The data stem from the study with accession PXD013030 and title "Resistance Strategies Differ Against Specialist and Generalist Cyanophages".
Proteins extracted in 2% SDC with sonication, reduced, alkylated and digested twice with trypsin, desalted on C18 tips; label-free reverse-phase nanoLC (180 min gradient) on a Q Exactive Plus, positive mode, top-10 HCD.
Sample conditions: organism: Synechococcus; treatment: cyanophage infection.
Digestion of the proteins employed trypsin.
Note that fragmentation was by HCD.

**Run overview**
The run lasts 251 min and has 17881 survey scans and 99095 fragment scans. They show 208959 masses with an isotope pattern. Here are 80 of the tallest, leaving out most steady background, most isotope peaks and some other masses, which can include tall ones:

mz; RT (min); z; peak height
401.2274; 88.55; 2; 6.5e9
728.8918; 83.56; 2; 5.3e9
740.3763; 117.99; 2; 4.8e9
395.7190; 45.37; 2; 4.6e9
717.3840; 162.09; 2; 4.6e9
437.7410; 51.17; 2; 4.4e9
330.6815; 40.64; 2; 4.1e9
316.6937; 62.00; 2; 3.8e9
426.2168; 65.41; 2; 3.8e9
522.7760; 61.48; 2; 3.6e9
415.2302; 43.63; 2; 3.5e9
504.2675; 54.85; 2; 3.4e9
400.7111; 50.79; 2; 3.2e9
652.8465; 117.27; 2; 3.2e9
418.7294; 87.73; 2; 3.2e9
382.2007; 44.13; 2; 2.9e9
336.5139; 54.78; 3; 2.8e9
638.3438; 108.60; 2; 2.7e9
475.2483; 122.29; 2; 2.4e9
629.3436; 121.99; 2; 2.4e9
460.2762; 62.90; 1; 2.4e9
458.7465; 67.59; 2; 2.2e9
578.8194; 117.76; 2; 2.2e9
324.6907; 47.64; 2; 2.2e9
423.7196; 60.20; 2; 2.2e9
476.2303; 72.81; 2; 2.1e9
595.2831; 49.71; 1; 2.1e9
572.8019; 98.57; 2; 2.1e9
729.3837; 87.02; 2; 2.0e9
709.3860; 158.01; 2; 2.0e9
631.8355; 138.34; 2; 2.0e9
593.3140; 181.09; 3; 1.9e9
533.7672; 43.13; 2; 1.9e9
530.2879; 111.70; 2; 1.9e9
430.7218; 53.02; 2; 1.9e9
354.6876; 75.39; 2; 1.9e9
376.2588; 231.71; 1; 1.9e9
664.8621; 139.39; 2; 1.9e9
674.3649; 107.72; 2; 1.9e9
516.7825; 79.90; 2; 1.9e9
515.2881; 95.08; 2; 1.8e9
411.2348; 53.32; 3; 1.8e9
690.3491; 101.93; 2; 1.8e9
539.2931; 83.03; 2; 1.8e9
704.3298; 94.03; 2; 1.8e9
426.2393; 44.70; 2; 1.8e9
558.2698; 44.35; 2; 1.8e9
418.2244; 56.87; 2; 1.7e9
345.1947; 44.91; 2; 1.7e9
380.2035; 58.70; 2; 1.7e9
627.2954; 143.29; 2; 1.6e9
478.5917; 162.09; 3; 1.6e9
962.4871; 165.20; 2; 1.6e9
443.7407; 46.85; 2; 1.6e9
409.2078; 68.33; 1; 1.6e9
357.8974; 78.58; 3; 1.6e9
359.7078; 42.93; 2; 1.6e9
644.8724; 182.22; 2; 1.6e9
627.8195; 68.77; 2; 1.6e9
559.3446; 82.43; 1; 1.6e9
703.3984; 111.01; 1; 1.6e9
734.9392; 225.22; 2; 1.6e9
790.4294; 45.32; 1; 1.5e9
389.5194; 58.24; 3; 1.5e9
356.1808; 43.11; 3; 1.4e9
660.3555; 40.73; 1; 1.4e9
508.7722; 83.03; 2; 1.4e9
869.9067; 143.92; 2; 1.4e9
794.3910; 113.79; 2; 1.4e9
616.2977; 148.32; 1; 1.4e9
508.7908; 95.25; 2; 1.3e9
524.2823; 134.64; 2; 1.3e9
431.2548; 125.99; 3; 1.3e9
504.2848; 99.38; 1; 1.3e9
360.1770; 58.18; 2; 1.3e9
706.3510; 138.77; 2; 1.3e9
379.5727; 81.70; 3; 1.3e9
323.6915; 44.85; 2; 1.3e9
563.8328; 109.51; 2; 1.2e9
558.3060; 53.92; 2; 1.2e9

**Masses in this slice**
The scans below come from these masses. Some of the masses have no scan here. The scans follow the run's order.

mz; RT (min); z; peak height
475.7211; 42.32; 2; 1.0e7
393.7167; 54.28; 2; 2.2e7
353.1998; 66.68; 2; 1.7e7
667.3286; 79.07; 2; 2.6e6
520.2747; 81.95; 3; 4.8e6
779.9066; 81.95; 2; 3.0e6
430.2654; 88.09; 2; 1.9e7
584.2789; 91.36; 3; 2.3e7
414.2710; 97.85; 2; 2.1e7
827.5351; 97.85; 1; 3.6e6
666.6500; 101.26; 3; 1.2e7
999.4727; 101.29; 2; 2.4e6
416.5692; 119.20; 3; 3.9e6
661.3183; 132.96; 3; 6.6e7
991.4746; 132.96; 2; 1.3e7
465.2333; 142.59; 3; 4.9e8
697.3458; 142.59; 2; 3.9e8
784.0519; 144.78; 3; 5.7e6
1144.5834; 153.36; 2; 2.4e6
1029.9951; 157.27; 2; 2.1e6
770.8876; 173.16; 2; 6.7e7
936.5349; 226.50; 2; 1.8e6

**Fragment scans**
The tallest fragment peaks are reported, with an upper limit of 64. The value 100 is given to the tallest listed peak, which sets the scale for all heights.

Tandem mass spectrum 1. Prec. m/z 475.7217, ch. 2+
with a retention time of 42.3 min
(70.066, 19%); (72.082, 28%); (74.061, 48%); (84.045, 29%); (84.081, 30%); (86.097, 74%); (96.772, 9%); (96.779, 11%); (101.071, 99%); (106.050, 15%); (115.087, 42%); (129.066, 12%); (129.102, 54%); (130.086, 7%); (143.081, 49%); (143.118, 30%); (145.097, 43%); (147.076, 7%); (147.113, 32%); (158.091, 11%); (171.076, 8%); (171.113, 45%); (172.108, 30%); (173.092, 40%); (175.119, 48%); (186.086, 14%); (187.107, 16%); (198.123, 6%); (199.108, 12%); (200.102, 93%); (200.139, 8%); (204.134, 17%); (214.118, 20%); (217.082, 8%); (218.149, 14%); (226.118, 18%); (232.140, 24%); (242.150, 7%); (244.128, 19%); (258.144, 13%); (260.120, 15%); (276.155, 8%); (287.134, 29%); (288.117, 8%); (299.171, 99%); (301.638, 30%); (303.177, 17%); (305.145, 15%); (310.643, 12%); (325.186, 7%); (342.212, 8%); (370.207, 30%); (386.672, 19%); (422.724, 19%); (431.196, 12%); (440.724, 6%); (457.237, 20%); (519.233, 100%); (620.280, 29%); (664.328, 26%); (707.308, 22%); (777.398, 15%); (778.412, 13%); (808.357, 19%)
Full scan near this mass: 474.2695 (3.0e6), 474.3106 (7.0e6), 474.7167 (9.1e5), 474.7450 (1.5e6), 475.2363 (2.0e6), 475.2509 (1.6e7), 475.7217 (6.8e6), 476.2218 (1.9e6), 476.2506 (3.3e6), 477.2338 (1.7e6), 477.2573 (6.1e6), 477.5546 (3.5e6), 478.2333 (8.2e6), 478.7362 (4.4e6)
Sequence: AATSTPSC[Carbamidomethyl]R
Confidence: high
Matched peaks:
(70.066, 19%) immonium P; (72.082, 28%) ?; (74.061, 48%) immonium T; (84.045, 29%) ?; (84.081, 30%) ?; (86.097, 74%) ?; (96.772, 9%) ?; (96.779, 11%) ?; (101.071, 99%) ?; (106.050, 15%) ?; (115.087, 42%) a2; (129.066, 12%) ?; (129.102, 54%) ?; (130.086, 7%) ?; (143.081, 49%) b2; (143.118, 30%) ?; (145.097, 43%) ?; (147.076, 7%) ?; (147.113, 32%) ?; (158.091, 11%) y1-NH3; (171.076, 8%) ?; (171.113, 45%) ?; (172.108, 30%) ?; (173.092, 40%) ?; (175.119, 48%) y1; (186.086, 14%) ?; (187.107, 16%) ?; (198.123, 6%) ?; (199.108, 12%) ?; (200.102, 93%) ?; (200.139, 8%) ?; (204.134, 17%) ?; (214.118, 20%) ?; (217.082, 8%) ?; (218.149, 14%) ?; (226.118, 18%) b3-H2O; (232.140, 24%) ?; (242.150, 7%) ?; (244.128, 19%) b3; (258.144, 13%) ?; (260.120, 15%) y4^2; (276.155, 8%) ?; (287.134, 29%) ?; (288.117, 8%) ?; (299.171, 99%) ?; (301.638, 30%) y5-H2O^2; (303.177, 17%) ?; (305.145, 15%) ?; (310.643, 12%) y5^2; (325.186, 7%) ?; (342.212, 8%) ?; (370.207, 30%) ?; (386.672, 19%) ?; (422.724, 19%) ?; (431.196, 12%) y8-H2O^2; (440.724, 6%) ?; (457.237, 20%) ?; (519.233, 100%) y4; (620.280, 29%) y5; (664.328, 26%) ?; (707.308, 22%) y6; (777.398, 15%) ?; (778.412, 13%) ?; (808.357, 19%) y7

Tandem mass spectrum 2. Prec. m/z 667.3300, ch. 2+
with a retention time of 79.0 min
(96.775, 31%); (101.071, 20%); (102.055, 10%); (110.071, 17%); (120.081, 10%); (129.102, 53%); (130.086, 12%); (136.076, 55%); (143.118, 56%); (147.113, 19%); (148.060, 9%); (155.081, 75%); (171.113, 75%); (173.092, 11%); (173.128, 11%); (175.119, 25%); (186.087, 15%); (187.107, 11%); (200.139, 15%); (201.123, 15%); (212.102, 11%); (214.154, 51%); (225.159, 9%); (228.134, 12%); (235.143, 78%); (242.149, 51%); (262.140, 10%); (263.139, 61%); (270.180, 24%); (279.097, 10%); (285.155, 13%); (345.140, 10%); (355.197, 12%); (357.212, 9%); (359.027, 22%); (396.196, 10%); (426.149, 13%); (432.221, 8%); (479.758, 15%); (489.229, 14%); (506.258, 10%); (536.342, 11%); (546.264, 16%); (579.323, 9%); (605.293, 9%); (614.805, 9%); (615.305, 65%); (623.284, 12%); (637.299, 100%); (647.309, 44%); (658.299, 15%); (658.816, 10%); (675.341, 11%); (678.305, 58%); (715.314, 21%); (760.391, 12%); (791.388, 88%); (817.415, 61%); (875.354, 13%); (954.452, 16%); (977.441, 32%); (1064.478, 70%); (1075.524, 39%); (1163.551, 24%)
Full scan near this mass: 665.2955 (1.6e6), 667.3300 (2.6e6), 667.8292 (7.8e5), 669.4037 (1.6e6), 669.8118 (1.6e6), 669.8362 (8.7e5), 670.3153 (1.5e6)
Sequence: AVVSC[Carbamidomethyl]GITNQRE
Confidence: high
Matched peaks:
(96.775, 31%) ?; (101.071, 20%) immonium Q; (102.055, 10%) immonium E; (110.071, 17%) ?; (120.081, 10%) ?; (129.102, 53%) ?; (130.086, 12%) ?; (136.076, 55%) ?; (143.118, 56%) a2; (147.113, 19%) ?; (148.060, 9%) y1; (155.081, 75%) ?; (171.113, 75%) b2; (173.092, 11%) ?; (173.128, 11%) ?; (175.119, 25%) ?; (186.087, 15%) ?; (187.107, 11%) ?; (200.139, 15%) ?; (201.123, 15%) ?; (212.102, 11%) ?; (214.154, 51%) ?; (225.159, 9%) ?; (228.134, 12%) ?; (235.143, 78%) ?; (242.149, 51%) ?; (262.140, 10%) ?; (263.139, 61%) ?; (270.180, 24%) b3; (279.097, 10%) ?; (285.155, 13%) ?; (345.140, 10%) ?; (355.197, 12%) ?; (357.212, 9%) b4; (359.027, 22%) ?; (396.196, 10%) ?; (426.149, 13%) ?; (432.221, 8%) y3; (479.758, 15%) ?; (489.229, 14%) y8^2; (506.258, 10%) ?; (536.342, 11%) ?; (546.264, 16%) y4; (579.323, 9%) ?; (605.293, 9%) ?; (614.805, 9%) ?; (615.305, 65%) ?; (623.284, 12%) ?; (637.299, 100%) ?; (647.309, 44%) y5; (658.299, 15%) ?; (658.816, 10%) precursor-NH3^2; (675.341, 11%) ?; (678.305, 58%) ?; (715.314, 21%) ?; (760.391, 12%) y6; (791.388, 88%) ?; (817.415, 61%) y7; (875.354, 13%) ?; (954.452, 16%) ?; (977.441, 32%) y8; (1064.478, 70%) y9; (1075.524, 39%) ?; (1163.551, 24%) y10

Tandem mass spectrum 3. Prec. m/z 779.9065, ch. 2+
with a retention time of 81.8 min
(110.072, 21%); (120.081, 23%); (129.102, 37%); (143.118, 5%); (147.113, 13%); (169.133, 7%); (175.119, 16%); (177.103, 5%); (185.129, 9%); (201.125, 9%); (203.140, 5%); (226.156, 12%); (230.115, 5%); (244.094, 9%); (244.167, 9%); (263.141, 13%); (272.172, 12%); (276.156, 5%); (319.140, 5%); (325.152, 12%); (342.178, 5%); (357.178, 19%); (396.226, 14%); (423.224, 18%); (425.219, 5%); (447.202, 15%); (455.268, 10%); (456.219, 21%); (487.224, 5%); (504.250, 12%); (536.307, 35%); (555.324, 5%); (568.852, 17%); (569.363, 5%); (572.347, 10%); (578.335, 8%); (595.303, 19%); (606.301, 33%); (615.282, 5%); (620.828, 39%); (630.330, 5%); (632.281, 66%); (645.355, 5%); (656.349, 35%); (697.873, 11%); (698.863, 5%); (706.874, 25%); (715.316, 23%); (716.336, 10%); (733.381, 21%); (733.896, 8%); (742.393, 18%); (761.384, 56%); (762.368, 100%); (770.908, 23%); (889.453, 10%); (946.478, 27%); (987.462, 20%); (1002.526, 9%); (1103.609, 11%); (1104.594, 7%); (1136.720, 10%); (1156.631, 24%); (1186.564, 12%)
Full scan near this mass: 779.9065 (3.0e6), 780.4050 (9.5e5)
Sequence: KTQTISTETIHATAG
Confidence: high
Matched peaks:
(110.072, 21%) immonium H; (120.081, 23%) ?; (129.102, 37%) ?; (143.118, 5%) ?; (147.113, 13%) ?; (169.133, 7%) ?; (175.119, 16%) ?; (177.103, 5%) ?; (185.129, 9%) ?; (201.125, 9%) ?; (203.140, 5%) ?; (226.156, 12%) ?; (230.115, 5%) y3-H2O; (244.094, 9%) ?; (244.167, 9%) ?; (263.141, 13%) ?; (272.172, 12%) ?; (276.156, 5%) ?; (319.140, 5%) ?; (325.152, 12%) ?; (342.178, 5%) ?; (357.178, 19%) ?; (396.226, 14%) ?; (423.224, 18%) ?; (425.219, 5%) ?; (447.202, 15%) ?; (455.268, 10%) ?; (456.219, 21%) y5; (487.224, 5%) ?; (504.250, 12%) ?; (536.307, 35%) ?; (555.324, 5%) b5-NH3; (568.852, 17%) ?; (569.363, 5%) ?; (572.347, 10%) b5; (578.335, 8%) ?; (595.303, 19%) ?; (606.301, 33%) ?; (615.282, 5%) ?; (620.828, 39%) b11^2; (630.330, 5%) ?; (632.281, 66%) ?; (645.355, 5%) ?; (656.349, 35%) b12^2; (697.873, 11%) b13-H2O^2; (698.863, 5%) ?; (706.874, 25%) b13^2; (715.316, 23%) ?; (716.336, 10%) ?; (733.381, 21%) b14-H2O^2; (733.896, 8%) ?; (742.393, 18%) b14^2; (761.384, 56%) ?; (762.368, 100%) ?; (770.908, 23%) precursor-H2O^2; (889.453, 10%) b8; (946.478, 27%) ?; (987.462, 20%) y10; (1002.526, 9%) ?; (1103.609, 11%) b10; (1104.594, 7%) ?; (1136.720, 10%) ?; (1156.631, 24%) ?; (1186.564, 12%) ?

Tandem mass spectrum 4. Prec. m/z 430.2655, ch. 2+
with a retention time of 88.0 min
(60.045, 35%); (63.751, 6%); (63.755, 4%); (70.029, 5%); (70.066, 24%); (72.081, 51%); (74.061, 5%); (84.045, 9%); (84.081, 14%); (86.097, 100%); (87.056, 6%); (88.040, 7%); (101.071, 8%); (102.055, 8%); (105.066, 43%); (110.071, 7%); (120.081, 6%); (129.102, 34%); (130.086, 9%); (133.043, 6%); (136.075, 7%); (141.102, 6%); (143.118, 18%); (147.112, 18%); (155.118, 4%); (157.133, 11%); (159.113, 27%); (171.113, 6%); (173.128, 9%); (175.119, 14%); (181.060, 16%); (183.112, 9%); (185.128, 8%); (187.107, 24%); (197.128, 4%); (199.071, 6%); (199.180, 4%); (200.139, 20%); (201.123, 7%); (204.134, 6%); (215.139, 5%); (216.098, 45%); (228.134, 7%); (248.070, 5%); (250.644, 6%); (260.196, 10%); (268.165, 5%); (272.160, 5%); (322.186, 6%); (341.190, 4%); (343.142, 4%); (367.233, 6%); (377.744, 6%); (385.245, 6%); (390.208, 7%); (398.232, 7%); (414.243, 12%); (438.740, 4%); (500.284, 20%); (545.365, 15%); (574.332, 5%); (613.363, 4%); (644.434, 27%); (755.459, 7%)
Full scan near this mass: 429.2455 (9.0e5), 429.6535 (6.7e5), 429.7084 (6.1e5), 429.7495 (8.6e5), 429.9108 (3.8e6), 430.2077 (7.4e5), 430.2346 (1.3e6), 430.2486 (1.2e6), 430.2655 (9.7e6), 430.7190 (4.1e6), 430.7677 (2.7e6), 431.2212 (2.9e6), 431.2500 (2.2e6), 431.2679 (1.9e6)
Sequence: SQVATLIK
Confidence: high
Matched peaks:
(60.045, 35%) a1; (63.751, 6%) ?; (63.755, 4%) ?; (70.029, 5%) ?; (70.066, 24%) ?; (72.081, 51%) immonium V; (74.061, 5%) immonium T; (84.045, 9%) immonium Q-NH3; (84.081, 14%) immonium K-NH3; (86.097, 100%) immonium L/I; (87.056, 6%) ?; (88.040, 7%) ?; (101.071, 8%) immonium Q; (102.055, 8%) ?; (105.066, 43%) ?; (110.071, 7%) ?; (120.081, 6%) ?; (129.102, 34%) y1-H2O; (130.086, 9%) y1-NH3; (133.043, 6%) ?; (136.075, 7%) ?; (141.102, 6%) ?; (143.118, 18%) ?; (147.112, 18%) y1; (155.118, 4%) ?; (157.133, 11%) ?; (159.113, 27%) ?; (171.113, 6%) ?; (173.128, 9%) ?; (175.119, 14%) ?; (181.060, 16%) ?; (183.112, 9%) ?; (185.128, 8%) ?; (187.107, 24%) ?; (197.128, 4%) ?; (199.071, 6%) b2-NH3; (199.180, 4%) ?; (200.139, 20%) ?; (201.123, 7%) ?; (204.134, 6%) ?; (215.139, 5%) ?; (216.098, 45%) b2; (228.134, 7%) ?; (248.070, 5%) ?; (250.644, 6%) ?; (260.196, 10%) y2; (268.165, 5%) ?; (272.160, 5%) int VAT; (322.186, 6%) ?; (341.190, 4%) ?; (343.142, 4%) ?; (367.233, 6%) ?; (377.744, 6%) y7-H2O^2; (385.245, 6%) int VATL; (390.208, 7%) ?; (398.232, 7%) ?; (414.243, 12%) ?; (438.740, 4%) ?; (500.284, 20%) ?; (545.365, 15%) y5; (574.332, 5%) ?; (613.363, 4%) ?; (644.434, 27%) y6; (755.459, 7%) y7-NH3

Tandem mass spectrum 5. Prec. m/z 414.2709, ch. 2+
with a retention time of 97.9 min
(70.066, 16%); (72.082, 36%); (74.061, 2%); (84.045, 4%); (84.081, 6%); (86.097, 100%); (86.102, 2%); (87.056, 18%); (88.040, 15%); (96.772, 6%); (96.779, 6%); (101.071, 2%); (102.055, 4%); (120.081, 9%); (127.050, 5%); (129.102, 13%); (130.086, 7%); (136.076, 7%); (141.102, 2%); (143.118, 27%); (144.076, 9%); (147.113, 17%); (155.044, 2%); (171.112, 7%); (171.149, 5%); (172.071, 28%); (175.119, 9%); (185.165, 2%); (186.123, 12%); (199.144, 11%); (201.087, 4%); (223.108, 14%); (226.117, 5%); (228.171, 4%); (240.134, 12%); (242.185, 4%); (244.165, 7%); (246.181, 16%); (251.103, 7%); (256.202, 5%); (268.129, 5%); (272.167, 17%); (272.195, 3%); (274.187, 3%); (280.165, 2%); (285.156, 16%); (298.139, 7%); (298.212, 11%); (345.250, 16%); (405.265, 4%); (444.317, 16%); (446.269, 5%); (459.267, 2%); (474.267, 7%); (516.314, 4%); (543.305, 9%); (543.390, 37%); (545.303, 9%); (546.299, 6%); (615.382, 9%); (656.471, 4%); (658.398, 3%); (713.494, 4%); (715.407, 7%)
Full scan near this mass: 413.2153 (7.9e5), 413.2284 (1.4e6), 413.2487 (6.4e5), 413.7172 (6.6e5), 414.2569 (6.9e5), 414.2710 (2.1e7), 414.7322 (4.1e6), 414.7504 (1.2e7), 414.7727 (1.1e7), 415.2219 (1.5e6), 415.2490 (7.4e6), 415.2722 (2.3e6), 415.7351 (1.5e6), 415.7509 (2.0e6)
Sequence: NGIVVVVK
Confidence: high
Matched peaks:
(70.066, 16%) ?; (72.082, 36%) immonium V; (74.061, 2%) ?; (84.045, 4%) ?; (84.081, 6%) immonium K-NH3; (86.097, 100%) immonium L/I; (86.102, 2%) ?; (87.056, 18%) a1; (88.040, 15%) ?; (96.772, 6%) ?; (96.779, 6%) ?; (101.071, 2%) ?; (102.055, 4%) ?; (120.081, 9%) ?; (127.050, 5%) ?; (129.102, 13%) y1-H2O; (130.086, 7%) y1-NH3; (136.076, 7%) ?; (141.102, 2%) ?; (143.118, 27%) int GI-CO; (144.076, 9%) a2; (147.113, 17%) y1; (155.044, 2%) b2-NH3; (171.112, 7%) int GI; (171.149, 5%) int VV-CO; (172.071, 28%) b2; (175.119, 9%) ?; (185.165, 2%) ?; (186.123, 12%) ?; (199.144, 11%) int VV; (201.087, 4%) ?; (223.108, 14%) ?; (226.117, 5%) ?; (228.171, 4%) y2-H2O; (240.134, 12%) ?; (242.185, 4%) ?; (244.165, 7%) ?; (246.181, 16%) y2; (251.103, 7%) ?; (256.202, 5%) ?; (268.129, 5%) b3-NH3; (272.167, 17%) ?; (272.195, 3%) y5^2; (274.187, 3%) ?; (280.165, 2%) ?; (285.156, 16%) b3; (298.139, 7%) ?; (298.212, 11%) int VVV; (345.250, 16%) y3; (405.265, 4%) precursor-H2O^2; (444.317, 16%) y4; (446.269, 5%) ?; (459.267, 2%) ?; (474.267, 7%) ?; (516.314, 4%) ?; (543.305, 9%) ?; (543.390, 37%) y5; (545.303, 9%) ?; (546.299, 6%) ?; (615.382, 9%) ?; (656.471, 4%) y6; (658.398, 3%) ?; (713.494, 4%) y7; (715.407, 7%) ?

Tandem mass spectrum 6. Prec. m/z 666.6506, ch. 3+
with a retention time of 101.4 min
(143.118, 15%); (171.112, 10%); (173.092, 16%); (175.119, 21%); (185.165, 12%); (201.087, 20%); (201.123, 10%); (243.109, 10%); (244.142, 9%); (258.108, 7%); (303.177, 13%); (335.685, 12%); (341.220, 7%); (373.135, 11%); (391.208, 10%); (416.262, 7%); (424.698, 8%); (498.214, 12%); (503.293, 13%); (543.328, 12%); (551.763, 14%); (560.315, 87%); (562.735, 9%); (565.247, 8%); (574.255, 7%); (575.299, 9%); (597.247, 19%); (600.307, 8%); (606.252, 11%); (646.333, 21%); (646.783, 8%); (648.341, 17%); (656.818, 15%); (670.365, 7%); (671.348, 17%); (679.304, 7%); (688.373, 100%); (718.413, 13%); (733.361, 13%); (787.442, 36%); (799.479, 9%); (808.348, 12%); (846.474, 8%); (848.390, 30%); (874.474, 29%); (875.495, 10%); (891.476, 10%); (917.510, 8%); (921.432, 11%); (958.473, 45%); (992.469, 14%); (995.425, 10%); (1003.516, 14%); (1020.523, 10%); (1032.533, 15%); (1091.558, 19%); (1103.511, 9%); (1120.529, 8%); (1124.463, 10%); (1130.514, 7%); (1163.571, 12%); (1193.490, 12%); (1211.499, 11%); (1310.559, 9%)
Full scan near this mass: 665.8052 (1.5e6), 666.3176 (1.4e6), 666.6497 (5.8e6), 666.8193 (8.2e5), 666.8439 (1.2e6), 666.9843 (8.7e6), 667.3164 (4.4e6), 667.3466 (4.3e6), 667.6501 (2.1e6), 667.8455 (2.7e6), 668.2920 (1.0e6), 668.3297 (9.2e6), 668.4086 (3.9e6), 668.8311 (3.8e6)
Sequence: SRFPSASDM[Oxidation]ESVQGSIQR
Confidence: high
Matched peaks:
(143.118, 15%) ?; (171.112, 10%) ?; (173.092, 16%) ?; (175.119, 21%) y1; (185.165, 12%) ?; (201.087, 20%) ?; (201.123, 10%) int SI; (243.109, 10%) ?; (244.142, 9%) b2; (258.108, 7%) ?; (303.177, 13%) y2; (335.685, 12%) y6-H2O^2; (341.220, 7%) ?; (373.135, 11%) ?; (391.208, 10%) b3; (416.262, 7%) y3; (424.698, 8%) b8^2; (498.214, 12%) b9^2; (503.293, 13%) y4; (543.328, 12%) ?; (551.763, 14%) ?; (560.315, 87%) y5; (562.735, 9%) b10^2; (565.247, 8%) ?; (574.255, 7%) ?; (575.299, 9%) b5; (597.247, 19%) b11-H2O^2; (600.307, 8%) ?; (606.252, 11%) b11^2; (646.333, 21%) b6; (646.783, 8%) b12-H2O^2; (648.341, 17%) ?; (656.818, 15%) ?; (670.365, 7%) y6-H2O; (671.348, 17%) y6-NH3; (679.304, 7%) ?; (688.373, 100%) y6; (718.413, 13%) ?; (733.361, 13%) b7; (787.442, 36%) y7; (799.479, 9%) ?; (808.348, 12%) ?; (846.474, 8%) ?; (848.390, 30%) b8; (874.474, 29%) y8; (875.495, 10%) ?; (891.476, 10%) ?; (917.510, 8%) ?; (921.432, 11%) ?; (958.473, 45%) ?; (992.469, 14%) ?; (995.425, 10%) b9; (1003.516, 14%) y9; (1020.523, 10%) ?; (1032.533, 15%) ?; (1091.558, 19%) ?; (1103.511, 9%) ?; (1120.529, 8%) ?; (1124.463, 10%) b10; (1130.514, 7%) ?; (1163.571, 12%) ?; (1193.490, 12%) b11-H2O; (1211.499, 11%) b11; (1310.559, 9%) b12

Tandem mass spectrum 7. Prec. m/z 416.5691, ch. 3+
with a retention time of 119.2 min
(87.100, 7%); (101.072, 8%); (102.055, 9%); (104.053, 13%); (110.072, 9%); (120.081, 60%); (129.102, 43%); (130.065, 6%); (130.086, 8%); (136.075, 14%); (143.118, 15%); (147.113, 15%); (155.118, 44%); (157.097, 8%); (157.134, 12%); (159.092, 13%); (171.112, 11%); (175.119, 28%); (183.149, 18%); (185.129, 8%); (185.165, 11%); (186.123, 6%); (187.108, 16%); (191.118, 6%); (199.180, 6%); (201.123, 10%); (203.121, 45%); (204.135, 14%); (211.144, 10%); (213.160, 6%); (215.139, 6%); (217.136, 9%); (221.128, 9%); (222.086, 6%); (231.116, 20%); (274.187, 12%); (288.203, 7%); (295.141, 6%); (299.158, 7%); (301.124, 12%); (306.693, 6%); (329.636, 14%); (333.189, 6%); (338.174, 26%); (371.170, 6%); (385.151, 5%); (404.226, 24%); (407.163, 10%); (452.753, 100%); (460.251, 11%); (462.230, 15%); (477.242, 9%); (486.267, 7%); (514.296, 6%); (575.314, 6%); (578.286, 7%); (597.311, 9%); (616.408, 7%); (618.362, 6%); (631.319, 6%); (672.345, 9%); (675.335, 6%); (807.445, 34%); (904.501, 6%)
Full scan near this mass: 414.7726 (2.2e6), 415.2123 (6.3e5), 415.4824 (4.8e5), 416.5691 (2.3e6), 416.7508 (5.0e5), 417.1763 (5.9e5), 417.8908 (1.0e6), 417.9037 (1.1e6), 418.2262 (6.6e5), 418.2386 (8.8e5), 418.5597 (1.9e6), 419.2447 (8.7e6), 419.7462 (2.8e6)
Sequence: VMLPPLHGEVR
Confidence: high
Matched peaks:
(87.100, 7%) ?; (101.072, 8%) ?; (102.055, 9%) immonium E; (104.053, 13%) immonium M; (110.072, 9%) immonium H; (120.081, 60%) ?; (129.102, 43%) ?; (130.065, 6%) ?; (130.086, 8%) ?; (136.075, 14%) ?; (143.118, 15%) ?; (147.113, 15%) ?; (155.118, 44%) ?; (157.097, 8%) ?; (157.134, 12%) ?; (159.092, 13%) ?; (171.112, 11%) ?; (175.119, 28%) y1; (183.149, 18%) ?; (185.129, 8%) ?; (185.165, 11%) ?; (186.123, 6%) ?; (187.108, 16%) ?; (191.118, 6%) ?; (199.180, 6%) ?; (201.123, 10%) ?; (203.121, 45%) a2; (204.135, 14%) ?; (211.144, 10%) ?; (213.160, 6%) ?; (215.139, 6%) ?; (217.136, 9%) ?; (221.128, 9%) ?; (222.086, 6%) ?; (231.116, 20%) b2; (274.187, 12%) y2; (288.203, 7%) ?; (295.141, 6%) ?; (299.158, 7%) y5^2; (301.124, 12%) ?; (306.693, 6%) ?; (329.636, 14%) ?; (333.189, 6%) ?; (338.174, 26%) ?; (371.170, 6%) ?; (385.151, 5%) ?; (404.226, 24%) y7^2; (407.163, 10%) ?; (452.753, 100%) y8^2; (460.251, 11%) y4; (462.230, 15%) ?; (477.242, 9%) ?; (486.267, 7%) ?; (514.296, 6%) ?; (575.314, 6%) ?; (578.286, 7%) ?; (597.311, 9%) y5; (616.408, 7%) ?; (618.362, 6%) ?; (631.319, 6%) int PPLHGE; (672.345, 9%) ?; (675.335, 6%) ?; (807.445, 34%) y7; (904.501, 6%) y8

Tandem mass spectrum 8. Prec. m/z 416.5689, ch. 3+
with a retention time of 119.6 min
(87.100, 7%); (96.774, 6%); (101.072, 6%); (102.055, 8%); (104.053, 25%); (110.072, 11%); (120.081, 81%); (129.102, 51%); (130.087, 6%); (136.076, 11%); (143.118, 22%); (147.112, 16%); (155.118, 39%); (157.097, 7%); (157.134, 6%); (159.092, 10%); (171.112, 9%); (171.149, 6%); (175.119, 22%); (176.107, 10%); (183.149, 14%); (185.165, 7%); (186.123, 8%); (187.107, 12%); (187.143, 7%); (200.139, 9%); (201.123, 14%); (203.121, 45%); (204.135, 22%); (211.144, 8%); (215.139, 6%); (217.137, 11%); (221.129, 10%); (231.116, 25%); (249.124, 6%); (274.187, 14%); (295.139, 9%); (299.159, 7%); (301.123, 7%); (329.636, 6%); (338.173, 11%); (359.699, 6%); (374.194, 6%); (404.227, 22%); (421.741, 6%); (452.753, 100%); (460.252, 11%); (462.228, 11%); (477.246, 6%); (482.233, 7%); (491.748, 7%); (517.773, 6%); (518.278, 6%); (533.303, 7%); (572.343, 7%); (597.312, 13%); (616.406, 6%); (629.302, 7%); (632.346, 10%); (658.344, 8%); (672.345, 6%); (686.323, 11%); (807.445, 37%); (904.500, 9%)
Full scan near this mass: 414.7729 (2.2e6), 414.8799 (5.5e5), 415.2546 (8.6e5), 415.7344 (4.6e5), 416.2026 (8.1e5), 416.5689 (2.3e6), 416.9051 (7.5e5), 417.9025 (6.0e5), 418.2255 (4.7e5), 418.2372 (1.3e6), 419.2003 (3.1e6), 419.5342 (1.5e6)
The same precursor as scan 7 and at about the same time. The peaks in common include that scan's y2, y4, y5, y5^2, y7, y7^2, y8 and y8^2.
Sequence: VMLPPLHGEVR
Confidence: high
Matched peaks:
(87.100, 7%) ?; (96.774, 6%) ?; (101.072, 6%) ?; (102.055, 8%) immonium E; (104.053, 25%) immonium M; (110.072, 11%) immonium H; (120.081, 81%) ?; (129.102, 51%) ?; (130.087, 6%) ?; (136.076, 11%) ?; (143.118, 22%) ?; (147.112, 16%) ?; (155.118, 39%) ?; (157.097, 7%) ?; (157.134, 6%) ?; (159.092, 10%) ?; (171.112, 9%) ?; (171.149, 6%) ?; (175.119, 22%) y1; (176.107, 10%) ?; (183.149, 14%) ?; (185.165, 7%) ?; (186.123, 8%) ?; (187.107, 12%) ?; (187.143, 7%) ?; (200.139, 9%) ?; (201.123, 14%) ?; (203.121, 45%) a2; (204.135, 22%) ?; (211.144, 8%) ?; (215.139, 6%) ?; (217.137, 11%) ?; (221.129, 10%) ?; (231.116, 25%) b2; (249.124, 6%) ?; (274.187, 14%) y2; (295.139, 9%) ?; (299.159, 7%) y5^2; (301.123, 7%) ?; (329.636, 6%) ?; (338.173, 11%) ?; (359.699, 6%) ?; (374.194, 6%) ?; (404.227, 22%) y7^2; (421.741, 6%) ?; (452.753, 100%) y8^2; (460.252, 11%) y4; (462.228, 11%) ?; (477.246, 6%) ?; (482.233, 7%) ?; (491.748, 7%) ?; (517.773, 6%) ?; (518.278, 6%) ?; (533.303, 7%) ?; (572.343, 7%) ?; (597.312, 13%) y5; (616.406, 6%) ?; (629.302, 7%) ?; (632.346, 10%) ?; (658.344, 8%) ?; (672.345, 6%) ?; (686.323, 11%) ?; (807.445, 37%) y7; (904.500, 9%) y8

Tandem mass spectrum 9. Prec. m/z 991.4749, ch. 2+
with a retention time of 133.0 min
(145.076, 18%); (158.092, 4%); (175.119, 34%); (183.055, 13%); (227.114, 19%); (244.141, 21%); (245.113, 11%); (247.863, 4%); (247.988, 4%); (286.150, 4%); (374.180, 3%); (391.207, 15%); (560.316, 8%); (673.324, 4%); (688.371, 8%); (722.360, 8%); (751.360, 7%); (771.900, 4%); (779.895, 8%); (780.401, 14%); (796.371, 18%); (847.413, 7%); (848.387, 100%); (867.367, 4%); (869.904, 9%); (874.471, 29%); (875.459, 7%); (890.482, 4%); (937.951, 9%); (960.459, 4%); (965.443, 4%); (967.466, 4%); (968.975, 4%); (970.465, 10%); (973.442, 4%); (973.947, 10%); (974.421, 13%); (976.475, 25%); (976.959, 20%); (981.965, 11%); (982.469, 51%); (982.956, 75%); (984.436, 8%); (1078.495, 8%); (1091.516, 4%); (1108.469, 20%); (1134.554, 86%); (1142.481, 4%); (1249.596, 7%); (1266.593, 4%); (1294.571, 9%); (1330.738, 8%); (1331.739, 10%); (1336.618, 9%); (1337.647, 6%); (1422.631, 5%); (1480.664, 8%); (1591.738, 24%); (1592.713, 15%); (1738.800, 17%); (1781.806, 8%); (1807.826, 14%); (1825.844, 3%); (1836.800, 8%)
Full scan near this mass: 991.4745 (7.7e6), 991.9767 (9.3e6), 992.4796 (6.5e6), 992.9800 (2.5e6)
Compared with scan 6, the neutral mass is about 15.99 Da lighter. Shared peaks include that scan's b2, b3, b8, y1, y5, y6 and y8. Shifted by that mass: scan 6's b10 to 1108.469, b12 to 1294.571.
Sequence: SRFPSASDMESVQGSIQR
Confidence: high
Matched peaks:
(145.076, 18%) ?; (158.092, 4%) y1-NH3; (175.119, 34%) y1; (183.055, 13%) ?; (227.114, 19%) b2-NH3; (244.141, 21%) b2; (245.113, 11%) ?; (247.863, 4%) ?; (247.988, 4%) ?; (286.150, 4%) y2-NH3; (374.180, 3%) b3-NH3; (391.207, 15%) b3; (560.316, 8%) y5; (673.324, 4%) ?; (688.371, 8%) y6; (722.360, 8%) ?; (751.360, 7%) ?; (771.900, 4%) ?; (779.895, 8%) ?; (780.401, 14%) ?; (796.371, 18%) y15^2; (847.413, 7%) ?; (848.387, 100%) b8; (867.367, 4%) ?; (869.904, 9%) y16^2; (874.471, 29%) y8; (875.459, 7%) ?; (890.482, 4%) ?; (937.951, 9%) ?; (960.459, 4%) ?; (965.443, 4%) ?; (967.466, 4%) ?; (968.975, 4%) ?; (970.465, 10%) ?; (973.442, 4%) ?; (973.947, 10%) ?; (974.421, 13%) ?; (976.475, 25%) ?; (976.959, 20%) ?; (981.965, 11%) ?; (982.469, 51%) precursor-H2O^2; (982.956, 75%) precursor-NH3^2; (984.436, 8%) ?; (1078.495, 8%) ?; (1091.516, 4%) ?; (1108.469, 20%) b10; (1134.554, 86%) y10; (1142.481, 4%) ?; (1249.596, 7%) ?; (1266.593, 4%) ?; (1294.571, 9%) b12; (1330.738, 8%) ?; (1331.739, 10%) ?; (1336.618, 9%) y12; (1337.647, 6%) ?; (1422.631, 5%) b13; (1480.664, 8%) ?; (1591.738, 24%) y15; (1592.713, 15%) ?; (1738.800, 17%) y16; (1781.806, 8%) ?; (1807.826, 14%) b17; (1825.844, 3%) ?; (1836.800, 8%) ?

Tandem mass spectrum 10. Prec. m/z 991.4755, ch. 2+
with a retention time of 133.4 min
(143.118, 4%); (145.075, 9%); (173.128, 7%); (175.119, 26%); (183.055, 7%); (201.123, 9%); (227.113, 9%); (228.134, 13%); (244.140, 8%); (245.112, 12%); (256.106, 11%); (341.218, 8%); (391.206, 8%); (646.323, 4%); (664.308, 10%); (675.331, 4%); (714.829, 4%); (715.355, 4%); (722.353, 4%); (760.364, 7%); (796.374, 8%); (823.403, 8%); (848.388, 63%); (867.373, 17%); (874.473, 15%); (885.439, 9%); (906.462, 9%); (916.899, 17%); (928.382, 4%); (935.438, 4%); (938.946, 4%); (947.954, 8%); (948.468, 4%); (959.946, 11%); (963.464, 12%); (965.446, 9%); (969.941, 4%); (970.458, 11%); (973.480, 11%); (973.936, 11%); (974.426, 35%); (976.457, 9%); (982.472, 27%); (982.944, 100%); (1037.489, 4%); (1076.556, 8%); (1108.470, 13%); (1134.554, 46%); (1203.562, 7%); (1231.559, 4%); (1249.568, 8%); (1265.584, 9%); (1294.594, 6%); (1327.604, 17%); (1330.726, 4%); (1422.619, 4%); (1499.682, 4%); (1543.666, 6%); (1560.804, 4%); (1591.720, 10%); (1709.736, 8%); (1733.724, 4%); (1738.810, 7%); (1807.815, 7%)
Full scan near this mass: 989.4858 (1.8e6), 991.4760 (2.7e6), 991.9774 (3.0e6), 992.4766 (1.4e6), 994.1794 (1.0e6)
Same precursor as scan 9 and at about the same time. Shared peaks include that scan's b13, b17, y1, y8, y10, y15, y15^2 and y16.
Sequence: SRFPSASDMESVQGSIQR
Confidence: high
Matched peaks:
(143.118, 4%) ?; (145.075, 9%) ?; (173.128, 7%) int SI-CO; (175.119, 26%) y1; (183.055, 7%) ?; (201.123, 9%) int SI; (227.113, 9%) b2-NH3; (228.134, 13%) int VQ; (244.140, 8%) b2; (245.112, 12%) ?; (256.106, 11%) ?; (341.218, 8%) ?; (391.206, 8%) b3; (646.323, 4%) b6; (664.308, 10%) ?; (675.331, 4%) ?; (714.829, 4%) ?; (715.355, 4%) b7-H2O; (722.353, 4%) ?; (760.364, 7%) ?; (796.374, 8%) y15^2; (823.403, 8%) ?; (848.388, 63%) b8; (867.373, 17%) ?; (874.473, 15%) y8; (885.439, 9%) ?; (906.462, 9%) ?; (916.899, 17%) ?; (928.382, 4%) ?; (935.438, 4%) ?; (938.946, 4%) y17-H2O^2; (947.954, 8%) y17^2; (948.468, 4%) ?; (959.946, 11%) ?; (963.464, 12%) ?; (965.446, 9%) ?; (969.941, 4%) ?; (970.458, 11%) ?; (973.480, 11%) ?; (973.936, 11%) ?; (974.426, 35%) ?; (976.457, 9%) ?; (982.472, 27%) precursor-H2O^2; (982.944, 100%) precursor-NH3^2; (1037.489, 4%) ?; (1076.556, 8%) ?; (1108.470, 13%) b10; (1134.554, 46%) y10; (1203.562, 7%) ?; (1231.559, 4%) y11-H2O; (1249.568, 8%) y11; (1265.584, 9%) ?; (1294.594, 6%) b12; (1327.604, 17%) ?; (1330.726, 4%) ?; (1422.619, 4%) b13; (1499.682, 4%) ?; (1543.666, 6%) ?; (1560.804, 4%) ?; (1591.720, 10%) y15; (1709.736, 8%) ?; (1733.724, 4%) ?; (1738.810, 7%) y16; (1807.815, 7%) b17

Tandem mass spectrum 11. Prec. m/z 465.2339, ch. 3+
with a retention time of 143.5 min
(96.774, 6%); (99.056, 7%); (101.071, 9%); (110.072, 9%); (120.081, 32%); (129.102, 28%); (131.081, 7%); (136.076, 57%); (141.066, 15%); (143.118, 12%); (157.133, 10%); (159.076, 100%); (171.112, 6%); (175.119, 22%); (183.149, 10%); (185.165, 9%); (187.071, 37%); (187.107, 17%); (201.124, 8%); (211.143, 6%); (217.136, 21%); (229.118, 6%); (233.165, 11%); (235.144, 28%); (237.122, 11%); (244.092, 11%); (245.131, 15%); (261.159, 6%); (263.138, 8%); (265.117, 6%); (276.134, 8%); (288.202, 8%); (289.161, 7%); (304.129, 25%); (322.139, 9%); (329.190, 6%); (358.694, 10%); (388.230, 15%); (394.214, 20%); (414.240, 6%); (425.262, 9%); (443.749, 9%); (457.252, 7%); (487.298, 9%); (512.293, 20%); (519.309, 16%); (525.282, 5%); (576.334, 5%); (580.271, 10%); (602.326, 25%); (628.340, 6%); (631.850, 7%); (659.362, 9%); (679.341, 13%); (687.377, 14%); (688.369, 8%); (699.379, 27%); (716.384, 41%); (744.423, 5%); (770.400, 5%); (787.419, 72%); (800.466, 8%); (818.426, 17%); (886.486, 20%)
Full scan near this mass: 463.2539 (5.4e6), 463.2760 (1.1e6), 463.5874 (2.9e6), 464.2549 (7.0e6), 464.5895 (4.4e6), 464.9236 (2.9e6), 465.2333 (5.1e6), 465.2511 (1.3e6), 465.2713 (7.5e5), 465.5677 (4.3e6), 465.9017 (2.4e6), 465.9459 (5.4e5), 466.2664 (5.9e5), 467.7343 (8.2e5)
Sequence: DAGTYVAGFSHLR
Confidence: high
Matched peaks:
(96.774, 6%) ?; (99.056, 7%) ?; (101.071, 9%) ?; (110.072, 9%) immonium H; (120.081, 32%) immonium F; (129.102, 28%) ?; (131.081, 7%) ?; (136.076, 57%) immonium Y; (141.066, 15%) ?; (143.118, 12%) int VA-CO; (157.133, 10%) ?; (159.076, 100%) a2; (171.112, 6%) int VA; (175.119, 22%) y1; (183.149, 10%) ?; (185.165, 9%) ?; (187.071, 37%) b2; (187.107, 17%) ?; (201.124, 8%) ?; (211.143, 6%) ?; (217.136, 21%) ?; (229.118, 6%) ?; (233.165, 11%) ?; (235.144, 28%) int YV-CO; (237.122, 11%) int TY-CO; (244.092, 11%) b3; (245.131, 15%) ?; (261.159, 6%) ?; (263.138, 8%) int YV; (265.117, 6%) int TY; (276.134, 8%) int AGF; (288.202, 8%) y2; (289.161, 7%) ?; (304.129, 25%) int GTY-H2O; (322.139, 9%) int GTY; (329.190, 6%) ?; (358.694, 10%) y6^2; (388.230, 15%) ?; (394.214, 20%) y7^2; (414.240, 6%) ?; (425.262, 9%) y3; (443.749, 9%) y8^2; (457.252, 7%) ?; (487.298, 9%) ?; (512.293, 20%) y4; (519.309, 16%) ?; (525.282, 5%) y9^2; (576.334, 5%) ?; (580.271, 10%) ?; (602.326, 25%) ?; (628.340, 6%) ?; (631.850, 7%) ?; (659.362, 9%) y5; (679.341, 13%) ?; (687.377, 14%) ?; (688.369, 8%) ?; (699.379, 27%) ?; (716.384, 41%) y6; (744.423, 5%) ?; (770.400, 5%) y7-NH3; (787.419, 72%) y7; (800.466, 8%) ?; (818.426, 17%) ?; (886.486, 20%) y8

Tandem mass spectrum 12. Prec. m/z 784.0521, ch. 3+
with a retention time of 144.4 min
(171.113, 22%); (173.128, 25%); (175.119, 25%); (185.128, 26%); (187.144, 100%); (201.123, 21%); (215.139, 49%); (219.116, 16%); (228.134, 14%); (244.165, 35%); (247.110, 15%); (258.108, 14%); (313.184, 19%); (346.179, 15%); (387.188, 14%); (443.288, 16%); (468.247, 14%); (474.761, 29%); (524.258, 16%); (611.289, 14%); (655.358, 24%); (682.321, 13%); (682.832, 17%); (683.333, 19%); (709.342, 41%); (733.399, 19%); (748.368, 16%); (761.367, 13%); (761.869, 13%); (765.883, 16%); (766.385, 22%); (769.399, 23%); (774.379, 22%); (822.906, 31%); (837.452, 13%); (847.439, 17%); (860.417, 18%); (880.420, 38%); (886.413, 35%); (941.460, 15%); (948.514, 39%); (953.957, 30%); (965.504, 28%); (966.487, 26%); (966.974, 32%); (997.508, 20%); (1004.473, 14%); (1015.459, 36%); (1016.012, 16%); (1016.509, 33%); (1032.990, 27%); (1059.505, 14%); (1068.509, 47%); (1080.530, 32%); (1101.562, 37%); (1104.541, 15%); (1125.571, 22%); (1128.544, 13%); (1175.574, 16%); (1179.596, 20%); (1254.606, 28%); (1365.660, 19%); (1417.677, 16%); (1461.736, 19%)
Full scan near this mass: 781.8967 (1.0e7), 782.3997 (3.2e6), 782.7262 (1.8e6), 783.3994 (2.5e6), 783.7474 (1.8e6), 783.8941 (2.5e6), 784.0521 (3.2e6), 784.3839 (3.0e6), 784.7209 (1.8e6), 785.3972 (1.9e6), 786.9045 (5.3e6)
Sequence: TLAGTFDNINQAQENPKDFAR
Confidence: high
Matched peaks:
(171.113, 22%) ?; (173.128, 25%) ?; (175.119, 25%) y1; (185.128, 26%) ?; (187.144, 100%) a2; (201.123, 21%) ?; (215.139, 49%) b2; (219.116, 16%) ?; (228.134, 14%) ?; (244.165, 35%) ?; (247.110, 15%) ?; (258.108, 14%) ?; (313.184, 19%) ?; (346.179, 15%) ?; (387.188, 14%) ?; (443.288, 16%) ?; (468.247, 14%) ?; (474.761, 29%) ?; (524.258, 16%) ?; (611.289, 14%) ?; (655.358, 24%) ?; (682.321, 13%) ?; (682.832, 17%) ?; (683.333, 19%) ?; (709.342, 41%) y12^2; (733.399, 19%) y6; (748.368, 16%) ?; (761.367, 13%) ?; (761.869, 13%) ?; (765.883, 16%) y13^2; (766.385, 22%) y13^2 isotope; (769.399, 23%) ?; (774.379, 22%) ?; (822.906, 31%) y14^2; (837.452, 13%) ?; (847.439, 17%) y7; (860.417, 18%) ?; (880.420, 38%) y15^2; (886.413, 35%) ?; (941.460, 15%) ?; (948.514, 39%) ?; (953.957, 30%) y16^2; (965.504, 28%) ?; (966.487, 26%) ?; (966.974, 32%) ?; (997.508, 20%) ?; (1004.473, 14%) y17^2; (1015.459, 36%) ?; (1016.012, 16%) ?; (1016.509, 33%) ?; (1032.990, 27%) y18^2; (1059.505, 14%) y19-H2O^2; (1068.509, 47%) y19^2; (1080.530, 32%) ?; (1101.562, 37%) ?; (1104.541, 15%) y9; (1125.571, 22%) ?; (1128.544, 13%) ?; (1175.574, 16%) b11; (1179.596, 20%) ?; (1254.606, 28%) ?; (1365.660, 19%) ?; (1417.677, 16%) y12; (1461.736, 19%) ?

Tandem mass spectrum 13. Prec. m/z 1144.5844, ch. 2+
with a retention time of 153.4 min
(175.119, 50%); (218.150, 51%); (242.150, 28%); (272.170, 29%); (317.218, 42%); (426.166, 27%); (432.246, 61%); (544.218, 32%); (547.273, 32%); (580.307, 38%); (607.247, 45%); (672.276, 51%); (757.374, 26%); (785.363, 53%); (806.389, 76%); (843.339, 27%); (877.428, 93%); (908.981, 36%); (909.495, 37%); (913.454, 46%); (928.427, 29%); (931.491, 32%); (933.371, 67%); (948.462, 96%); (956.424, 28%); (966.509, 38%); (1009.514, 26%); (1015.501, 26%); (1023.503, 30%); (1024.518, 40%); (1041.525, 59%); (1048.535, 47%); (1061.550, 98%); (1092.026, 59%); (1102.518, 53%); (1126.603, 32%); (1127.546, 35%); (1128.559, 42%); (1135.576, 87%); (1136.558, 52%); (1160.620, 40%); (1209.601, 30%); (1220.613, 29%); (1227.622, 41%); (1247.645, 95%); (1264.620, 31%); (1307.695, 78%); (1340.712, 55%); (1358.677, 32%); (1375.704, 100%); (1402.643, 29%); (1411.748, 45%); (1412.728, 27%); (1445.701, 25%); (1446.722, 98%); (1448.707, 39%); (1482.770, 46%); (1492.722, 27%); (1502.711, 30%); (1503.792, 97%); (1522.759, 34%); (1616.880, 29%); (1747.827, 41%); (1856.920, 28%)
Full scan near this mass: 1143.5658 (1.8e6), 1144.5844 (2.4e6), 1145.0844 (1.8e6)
Sequence: LQDDEALKQSVLAASTADDVAK
Confidence: high
Matched peaks:
(175.119, 50%) ?; (218.150, 51%) y2; (242.150, 28%) b2; (272.170, 29%) ?; (317.218, 42%) y3; (426.166, 27%) ?; (432.246, 61%) y4; (544.218, 32%) ?; (547.273, 32%) y5; (580.307, 38%) ?; (607.247, 45%) ?; (672.276, 51%) b6; (757.374, 26%) a7; (785.363, 53%) b7; (806.389, 76%) y8; (843.339, 27%) ?; (877.428, 93%) y9; (908.981, 36%) y18^2; (909.495, 37%) ?; (913.454, 46%) b8; (928.427, 29%) ?; (931.491, 32%) ?; (933.371, 67%) ?; (948.462, 96%) y10; (956.424, 28%) ?; (966.509, 38%) y19^2; (1009.514, 26%) ?; (1015.501, 26%) y20-NH3^2; (1023.503, 30%) b9-H2O; (1024.518, 40%) ?; (1041.525, 59%) b9; (1048.535, 47%) ?; (1061.550, 98%) y11; (1092.026, 59%) ?; (1102.518, 53%) ?; (1126.603, 32%) ?; (1127.546, 35%) ?; (1128.559, 42%) b10; (1135.576, 87%) precursor-H2O^2; (1136.558, 52%) ?; (1160.620, 40%) y12; (1209.601, 30%) b11-H2O; (1220.613, 29%) ?; (1227.622, 41%) b11; (1247.645, 95%) y13; (1264.620, 31%) ?; (1307.695, 78%) ?; (1340.712, 55%) b12; (1358.677, 32%) y14-NH3; (1375.704, 100%) y14; (1402.643, 29%) ?; (1411.748, 45%) b13; (1412.728, 27%) ?; (1445.701, 25%) ?; (1446.722, 98%) ?; (1448.707, 39%) ?; (1482.770, 46%) b14; (1492.722, 27%) ?; (1502.711, 30%) ?; (1503.792, 97%) y15; (1522.759, 34%) ?; (1616.880, 29%) y16; (1747.827, 41%) ?; (1856.920, 28%) b18

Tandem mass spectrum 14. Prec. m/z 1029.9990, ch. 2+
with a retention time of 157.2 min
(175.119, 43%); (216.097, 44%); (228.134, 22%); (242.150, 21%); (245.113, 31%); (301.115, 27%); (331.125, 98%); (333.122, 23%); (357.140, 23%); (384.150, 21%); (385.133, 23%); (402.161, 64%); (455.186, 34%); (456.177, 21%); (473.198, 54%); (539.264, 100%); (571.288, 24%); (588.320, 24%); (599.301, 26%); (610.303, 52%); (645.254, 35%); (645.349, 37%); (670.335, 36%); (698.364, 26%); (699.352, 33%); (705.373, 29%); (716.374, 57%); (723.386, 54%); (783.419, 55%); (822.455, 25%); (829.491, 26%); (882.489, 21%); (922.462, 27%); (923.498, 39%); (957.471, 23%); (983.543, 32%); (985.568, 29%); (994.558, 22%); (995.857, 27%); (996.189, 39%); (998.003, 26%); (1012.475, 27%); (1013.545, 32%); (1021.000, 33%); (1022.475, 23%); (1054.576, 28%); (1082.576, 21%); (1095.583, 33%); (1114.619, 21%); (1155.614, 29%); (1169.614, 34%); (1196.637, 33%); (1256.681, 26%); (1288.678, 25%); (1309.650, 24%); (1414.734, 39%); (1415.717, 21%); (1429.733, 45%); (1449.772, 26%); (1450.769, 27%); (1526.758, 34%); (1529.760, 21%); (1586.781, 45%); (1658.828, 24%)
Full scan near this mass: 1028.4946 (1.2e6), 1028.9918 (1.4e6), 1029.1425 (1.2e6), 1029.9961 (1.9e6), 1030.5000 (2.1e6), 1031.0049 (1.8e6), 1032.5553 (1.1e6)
Sequence: LESADNPAM[Oxidation]EGVAIAAEQVK
Confidence: fairly high
Matched peaks:
(175.119, 43%) ?; (216.097, 44%) ?; (228.134, 22%) ?; (242.150, 21%) ?; (245.113, 31%) ?; (301.115, 27%) ?; (331.125, 98%) ?; (333.122, 23%) ?; (357.140, 23%) ?; (384.150, 21%) ?; (385.133, 23%) ?; (402.161, 64%) ?; (455.186, 34%) ?; (456.177, 21%) ?; (473.198, 54%) ?; (539.264, 100%) ?; (571.288, 24%) ?; (588.320, 24%) ?; (599.301, 26%) ?; (610.303, 52%) ?; (645.254, 35%) ?; (645.349, 37%) y6; (670.335, 36%) ?; (698.364, 26%) ?; (699.352, 33%) ?; (705.373, 29%) ?; (716.374, 57%) ?; (723.386, 54%) ?; (783.419, 55%) ?; (822.455, 25%) ?; (829.491, 26%) y8; (882.489, 21%) ?; (922.462, 27%) ?; (923.498, 39%) ?; (957.471, 23%) ?; (983.543, 32%) ?; (985.568, 29%) y10; (994.558, 22%) ?; (995.857, 27%) ?; (996.189, 39%) ?; (998.003, 26%) precursor-CH4SO^2; (1012.475, 27%) ?; (1013.545, 32%) ?; (1021.000, 33%) precursor-H2O^2; (1022.475, 23%) ?; (1054.576, 28%) ?; (1082.576, 21%) ?; (1095.583, 33%) ?; (1114.619, 21%) y11; (1155.614, 29%) ?; (1169.614, 34%) ?; (1196.637, 33%) ?; (1256.681, 26%) ?; (1288.678, 25%) ?; (1309.650, 24%) ?; (1414.734, 39%) ?; (1415.717, 21%) ?; (1429.733, 45%) y14; (1449.772, 26%) ?; (1450.769, 27%) ?; (1526.758, 34%) y15-NH3; (1529.760, 21%) ?; (1586.781, 45%) ?; (1658.828, 24%) y16

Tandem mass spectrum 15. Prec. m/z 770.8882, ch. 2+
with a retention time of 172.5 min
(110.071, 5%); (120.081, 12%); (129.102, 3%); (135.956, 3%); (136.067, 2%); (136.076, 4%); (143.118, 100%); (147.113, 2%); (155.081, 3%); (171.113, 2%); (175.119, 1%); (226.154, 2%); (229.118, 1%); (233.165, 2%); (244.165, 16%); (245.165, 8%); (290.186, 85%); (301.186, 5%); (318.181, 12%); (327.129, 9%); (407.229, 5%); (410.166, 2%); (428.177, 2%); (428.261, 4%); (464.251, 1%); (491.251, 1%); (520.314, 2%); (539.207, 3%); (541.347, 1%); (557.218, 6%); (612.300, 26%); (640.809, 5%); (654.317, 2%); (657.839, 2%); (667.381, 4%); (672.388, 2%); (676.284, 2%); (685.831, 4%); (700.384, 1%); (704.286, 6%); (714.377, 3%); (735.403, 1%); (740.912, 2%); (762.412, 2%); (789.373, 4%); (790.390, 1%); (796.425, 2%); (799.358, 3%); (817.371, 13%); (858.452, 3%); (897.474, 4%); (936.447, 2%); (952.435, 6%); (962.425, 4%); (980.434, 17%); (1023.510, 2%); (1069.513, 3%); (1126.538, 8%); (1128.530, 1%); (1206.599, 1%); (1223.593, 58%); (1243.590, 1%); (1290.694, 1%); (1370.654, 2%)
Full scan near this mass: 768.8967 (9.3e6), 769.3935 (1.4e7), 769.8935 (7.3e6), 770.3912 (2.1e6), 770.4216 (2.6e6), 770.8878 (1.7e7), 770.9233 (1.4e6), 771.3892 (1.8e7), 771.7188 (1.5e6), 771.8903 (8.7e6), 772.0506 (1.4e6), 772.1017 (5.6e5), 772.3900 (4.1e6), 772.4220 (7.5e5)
Sequence: no peptide assigned

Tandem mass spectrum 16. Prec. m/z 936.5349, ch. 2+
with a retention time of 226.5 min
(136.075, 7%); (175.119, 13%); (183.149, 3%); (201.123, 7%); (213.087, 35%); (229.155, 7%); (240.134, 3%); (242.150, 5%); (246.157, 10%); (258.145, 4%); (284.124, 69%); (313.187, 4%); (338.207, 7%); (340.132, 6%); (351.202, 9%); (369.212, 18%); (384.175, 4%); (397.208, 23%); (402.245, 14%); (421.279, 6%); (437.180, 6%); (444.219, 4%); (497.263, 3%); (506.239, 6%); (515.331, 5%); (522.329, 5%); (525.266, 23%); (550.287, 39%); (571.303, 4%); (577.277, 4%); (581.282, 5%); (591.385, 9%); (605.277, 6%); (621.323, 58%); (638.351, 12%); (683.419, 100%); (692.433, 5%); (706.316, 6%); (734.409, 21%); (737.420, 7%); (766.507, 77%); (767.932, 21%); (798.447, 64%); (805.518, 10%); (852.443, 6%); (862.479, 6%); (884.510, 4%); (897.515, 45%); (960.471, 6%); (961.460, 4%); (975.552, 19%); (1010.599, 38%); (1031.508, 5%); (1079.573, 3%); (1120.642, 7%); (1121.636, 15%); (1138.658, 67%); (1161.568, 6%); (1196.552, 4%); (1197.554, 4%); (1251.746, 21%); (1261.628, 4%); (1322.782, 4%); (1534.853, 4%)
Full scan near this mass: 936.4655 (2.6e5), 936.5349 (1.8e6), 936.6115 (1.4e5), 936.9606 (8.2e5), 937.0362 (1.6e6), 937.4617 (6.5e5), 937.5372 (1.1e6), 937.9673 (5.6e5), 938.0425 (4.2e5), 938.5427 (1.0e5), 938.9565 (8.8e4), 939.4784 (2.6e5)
Sequence: [Gln->pyro-Glu]-QLLPDAIQLVDPALGVAR
Confidence: high
Matched peaks:
(136.075, 7%) ?; (175.119, 13%) y1; (183.149, 3%) ?; (201.123, 7%) ?; (213.087, 35%) int PD; (229.155, 7%) ?; (240.134, 3%) ?; (242.150, 5%) int IQ; (246.157, 10%) y2; (258.145, 4%) ?; (284.124, 69%) int PDA; (313.187, 4%) int AIQ; (338.207, 7%) b3; (340.132, 6%) ?; (351.202, 9%) ?; (369.212, 18%) ?; (384.175, 4%) ?; (397.208, 23%) int LPDA; (402.245, 14%) y4; (421.279, 6%) ?; (437.180, 6%) ?; (444.219, 4%) ?; (497.263, 3%) ?; (506.239, 6%) ?; (515.331, 5%) y5; (522.329, 5%) ?; (525.266, 23%) int PDAIQ; (550.287, 39%) b5; (571.303, 4%) ?; (577.277, 4%) ?; (581.282, 5%) ?; (591.385, 9%) ?; (605.277, 6%) ?; (621.323, 58%) b6; (638.351, 12%) int PDAIQL; (683.419, 100%) y7; (692.433, 5%) ?; (706.316, 6%) ?; (734.409, 21%) b7; (737.420, 7%) ?; (766.507, 77%) ?; (767.932, 21%) y15^2; (798.447, 64%) y8; (805.518, 10%) ?; (852.443, 6%) ?; (862.479, 6%) ?; (884.510, 4%) ?; (897.515, 45%) y9; (960.471, 6%) ?; (961.460, 4%) ?; (975.552, 19%) b9; (1010.599, 38%) y10; (1031.508, 5%) ?; (1079.573, 3%) ?; (1120.642, 7%) y11-H2O; (1121.636, 15%) y11-NH3; (1138.658, 67%) y11; (1161.568, 6%) ?; (1196.552, 4%) ?; (1197.554, 4%) ?; (1251.746, 21%) y12; (1261.628, 4%) ?; (1322.782, 4%) y13; (1534.853, 4%) y15

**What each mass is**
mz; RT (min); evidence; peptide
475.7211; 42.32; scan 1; AATSTPSC[Carbamidomethyl]R
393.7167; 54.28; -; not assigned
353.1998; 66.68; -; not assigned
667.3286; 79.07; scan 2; AVVSC[Carbamidomethyl]GITNQRE
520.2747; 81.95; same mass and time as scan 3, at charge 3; KTQTISTETIHATAG
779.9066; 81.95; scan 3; KTQTISTETIHATAG
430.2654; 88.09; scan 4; SQVATLIK
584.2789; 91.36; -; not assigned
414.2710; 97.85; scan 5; NGIVVVVK
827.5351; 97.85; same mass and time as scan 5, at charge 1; NGIVVVVK
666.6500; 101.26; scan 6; SRFPSASDM[Oxidation]ESVQGSIQR
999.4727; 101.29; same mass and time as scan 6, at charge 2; SRFPSASDM[Oxidation]ESVQGSIQR
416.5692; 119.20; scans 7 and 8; VMLPPLHGEVR
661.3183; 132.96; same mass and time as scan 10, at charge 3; SRFPSASDMESVQGSIQR
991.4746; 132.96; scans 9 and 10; SRFPSASDMESVQGSIQR
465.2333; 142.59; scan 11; DAGTYVAGFSHLR
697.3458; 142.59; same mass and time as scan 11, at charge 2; DAGTYVAGFSHLR
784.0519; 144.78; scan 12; TLAGTFDNINQAQENPKDFAR
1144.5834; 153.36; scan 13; LQDDEALKQSVLAASTADDVAK
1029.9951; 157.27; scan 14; LESADNPAM[Oxidation]EGVAIAAEQVK
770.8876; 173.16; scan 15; not assigned
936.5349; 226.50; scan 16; [Gln->pyro-Glu]-QLLPDAIQLVDPALGVAR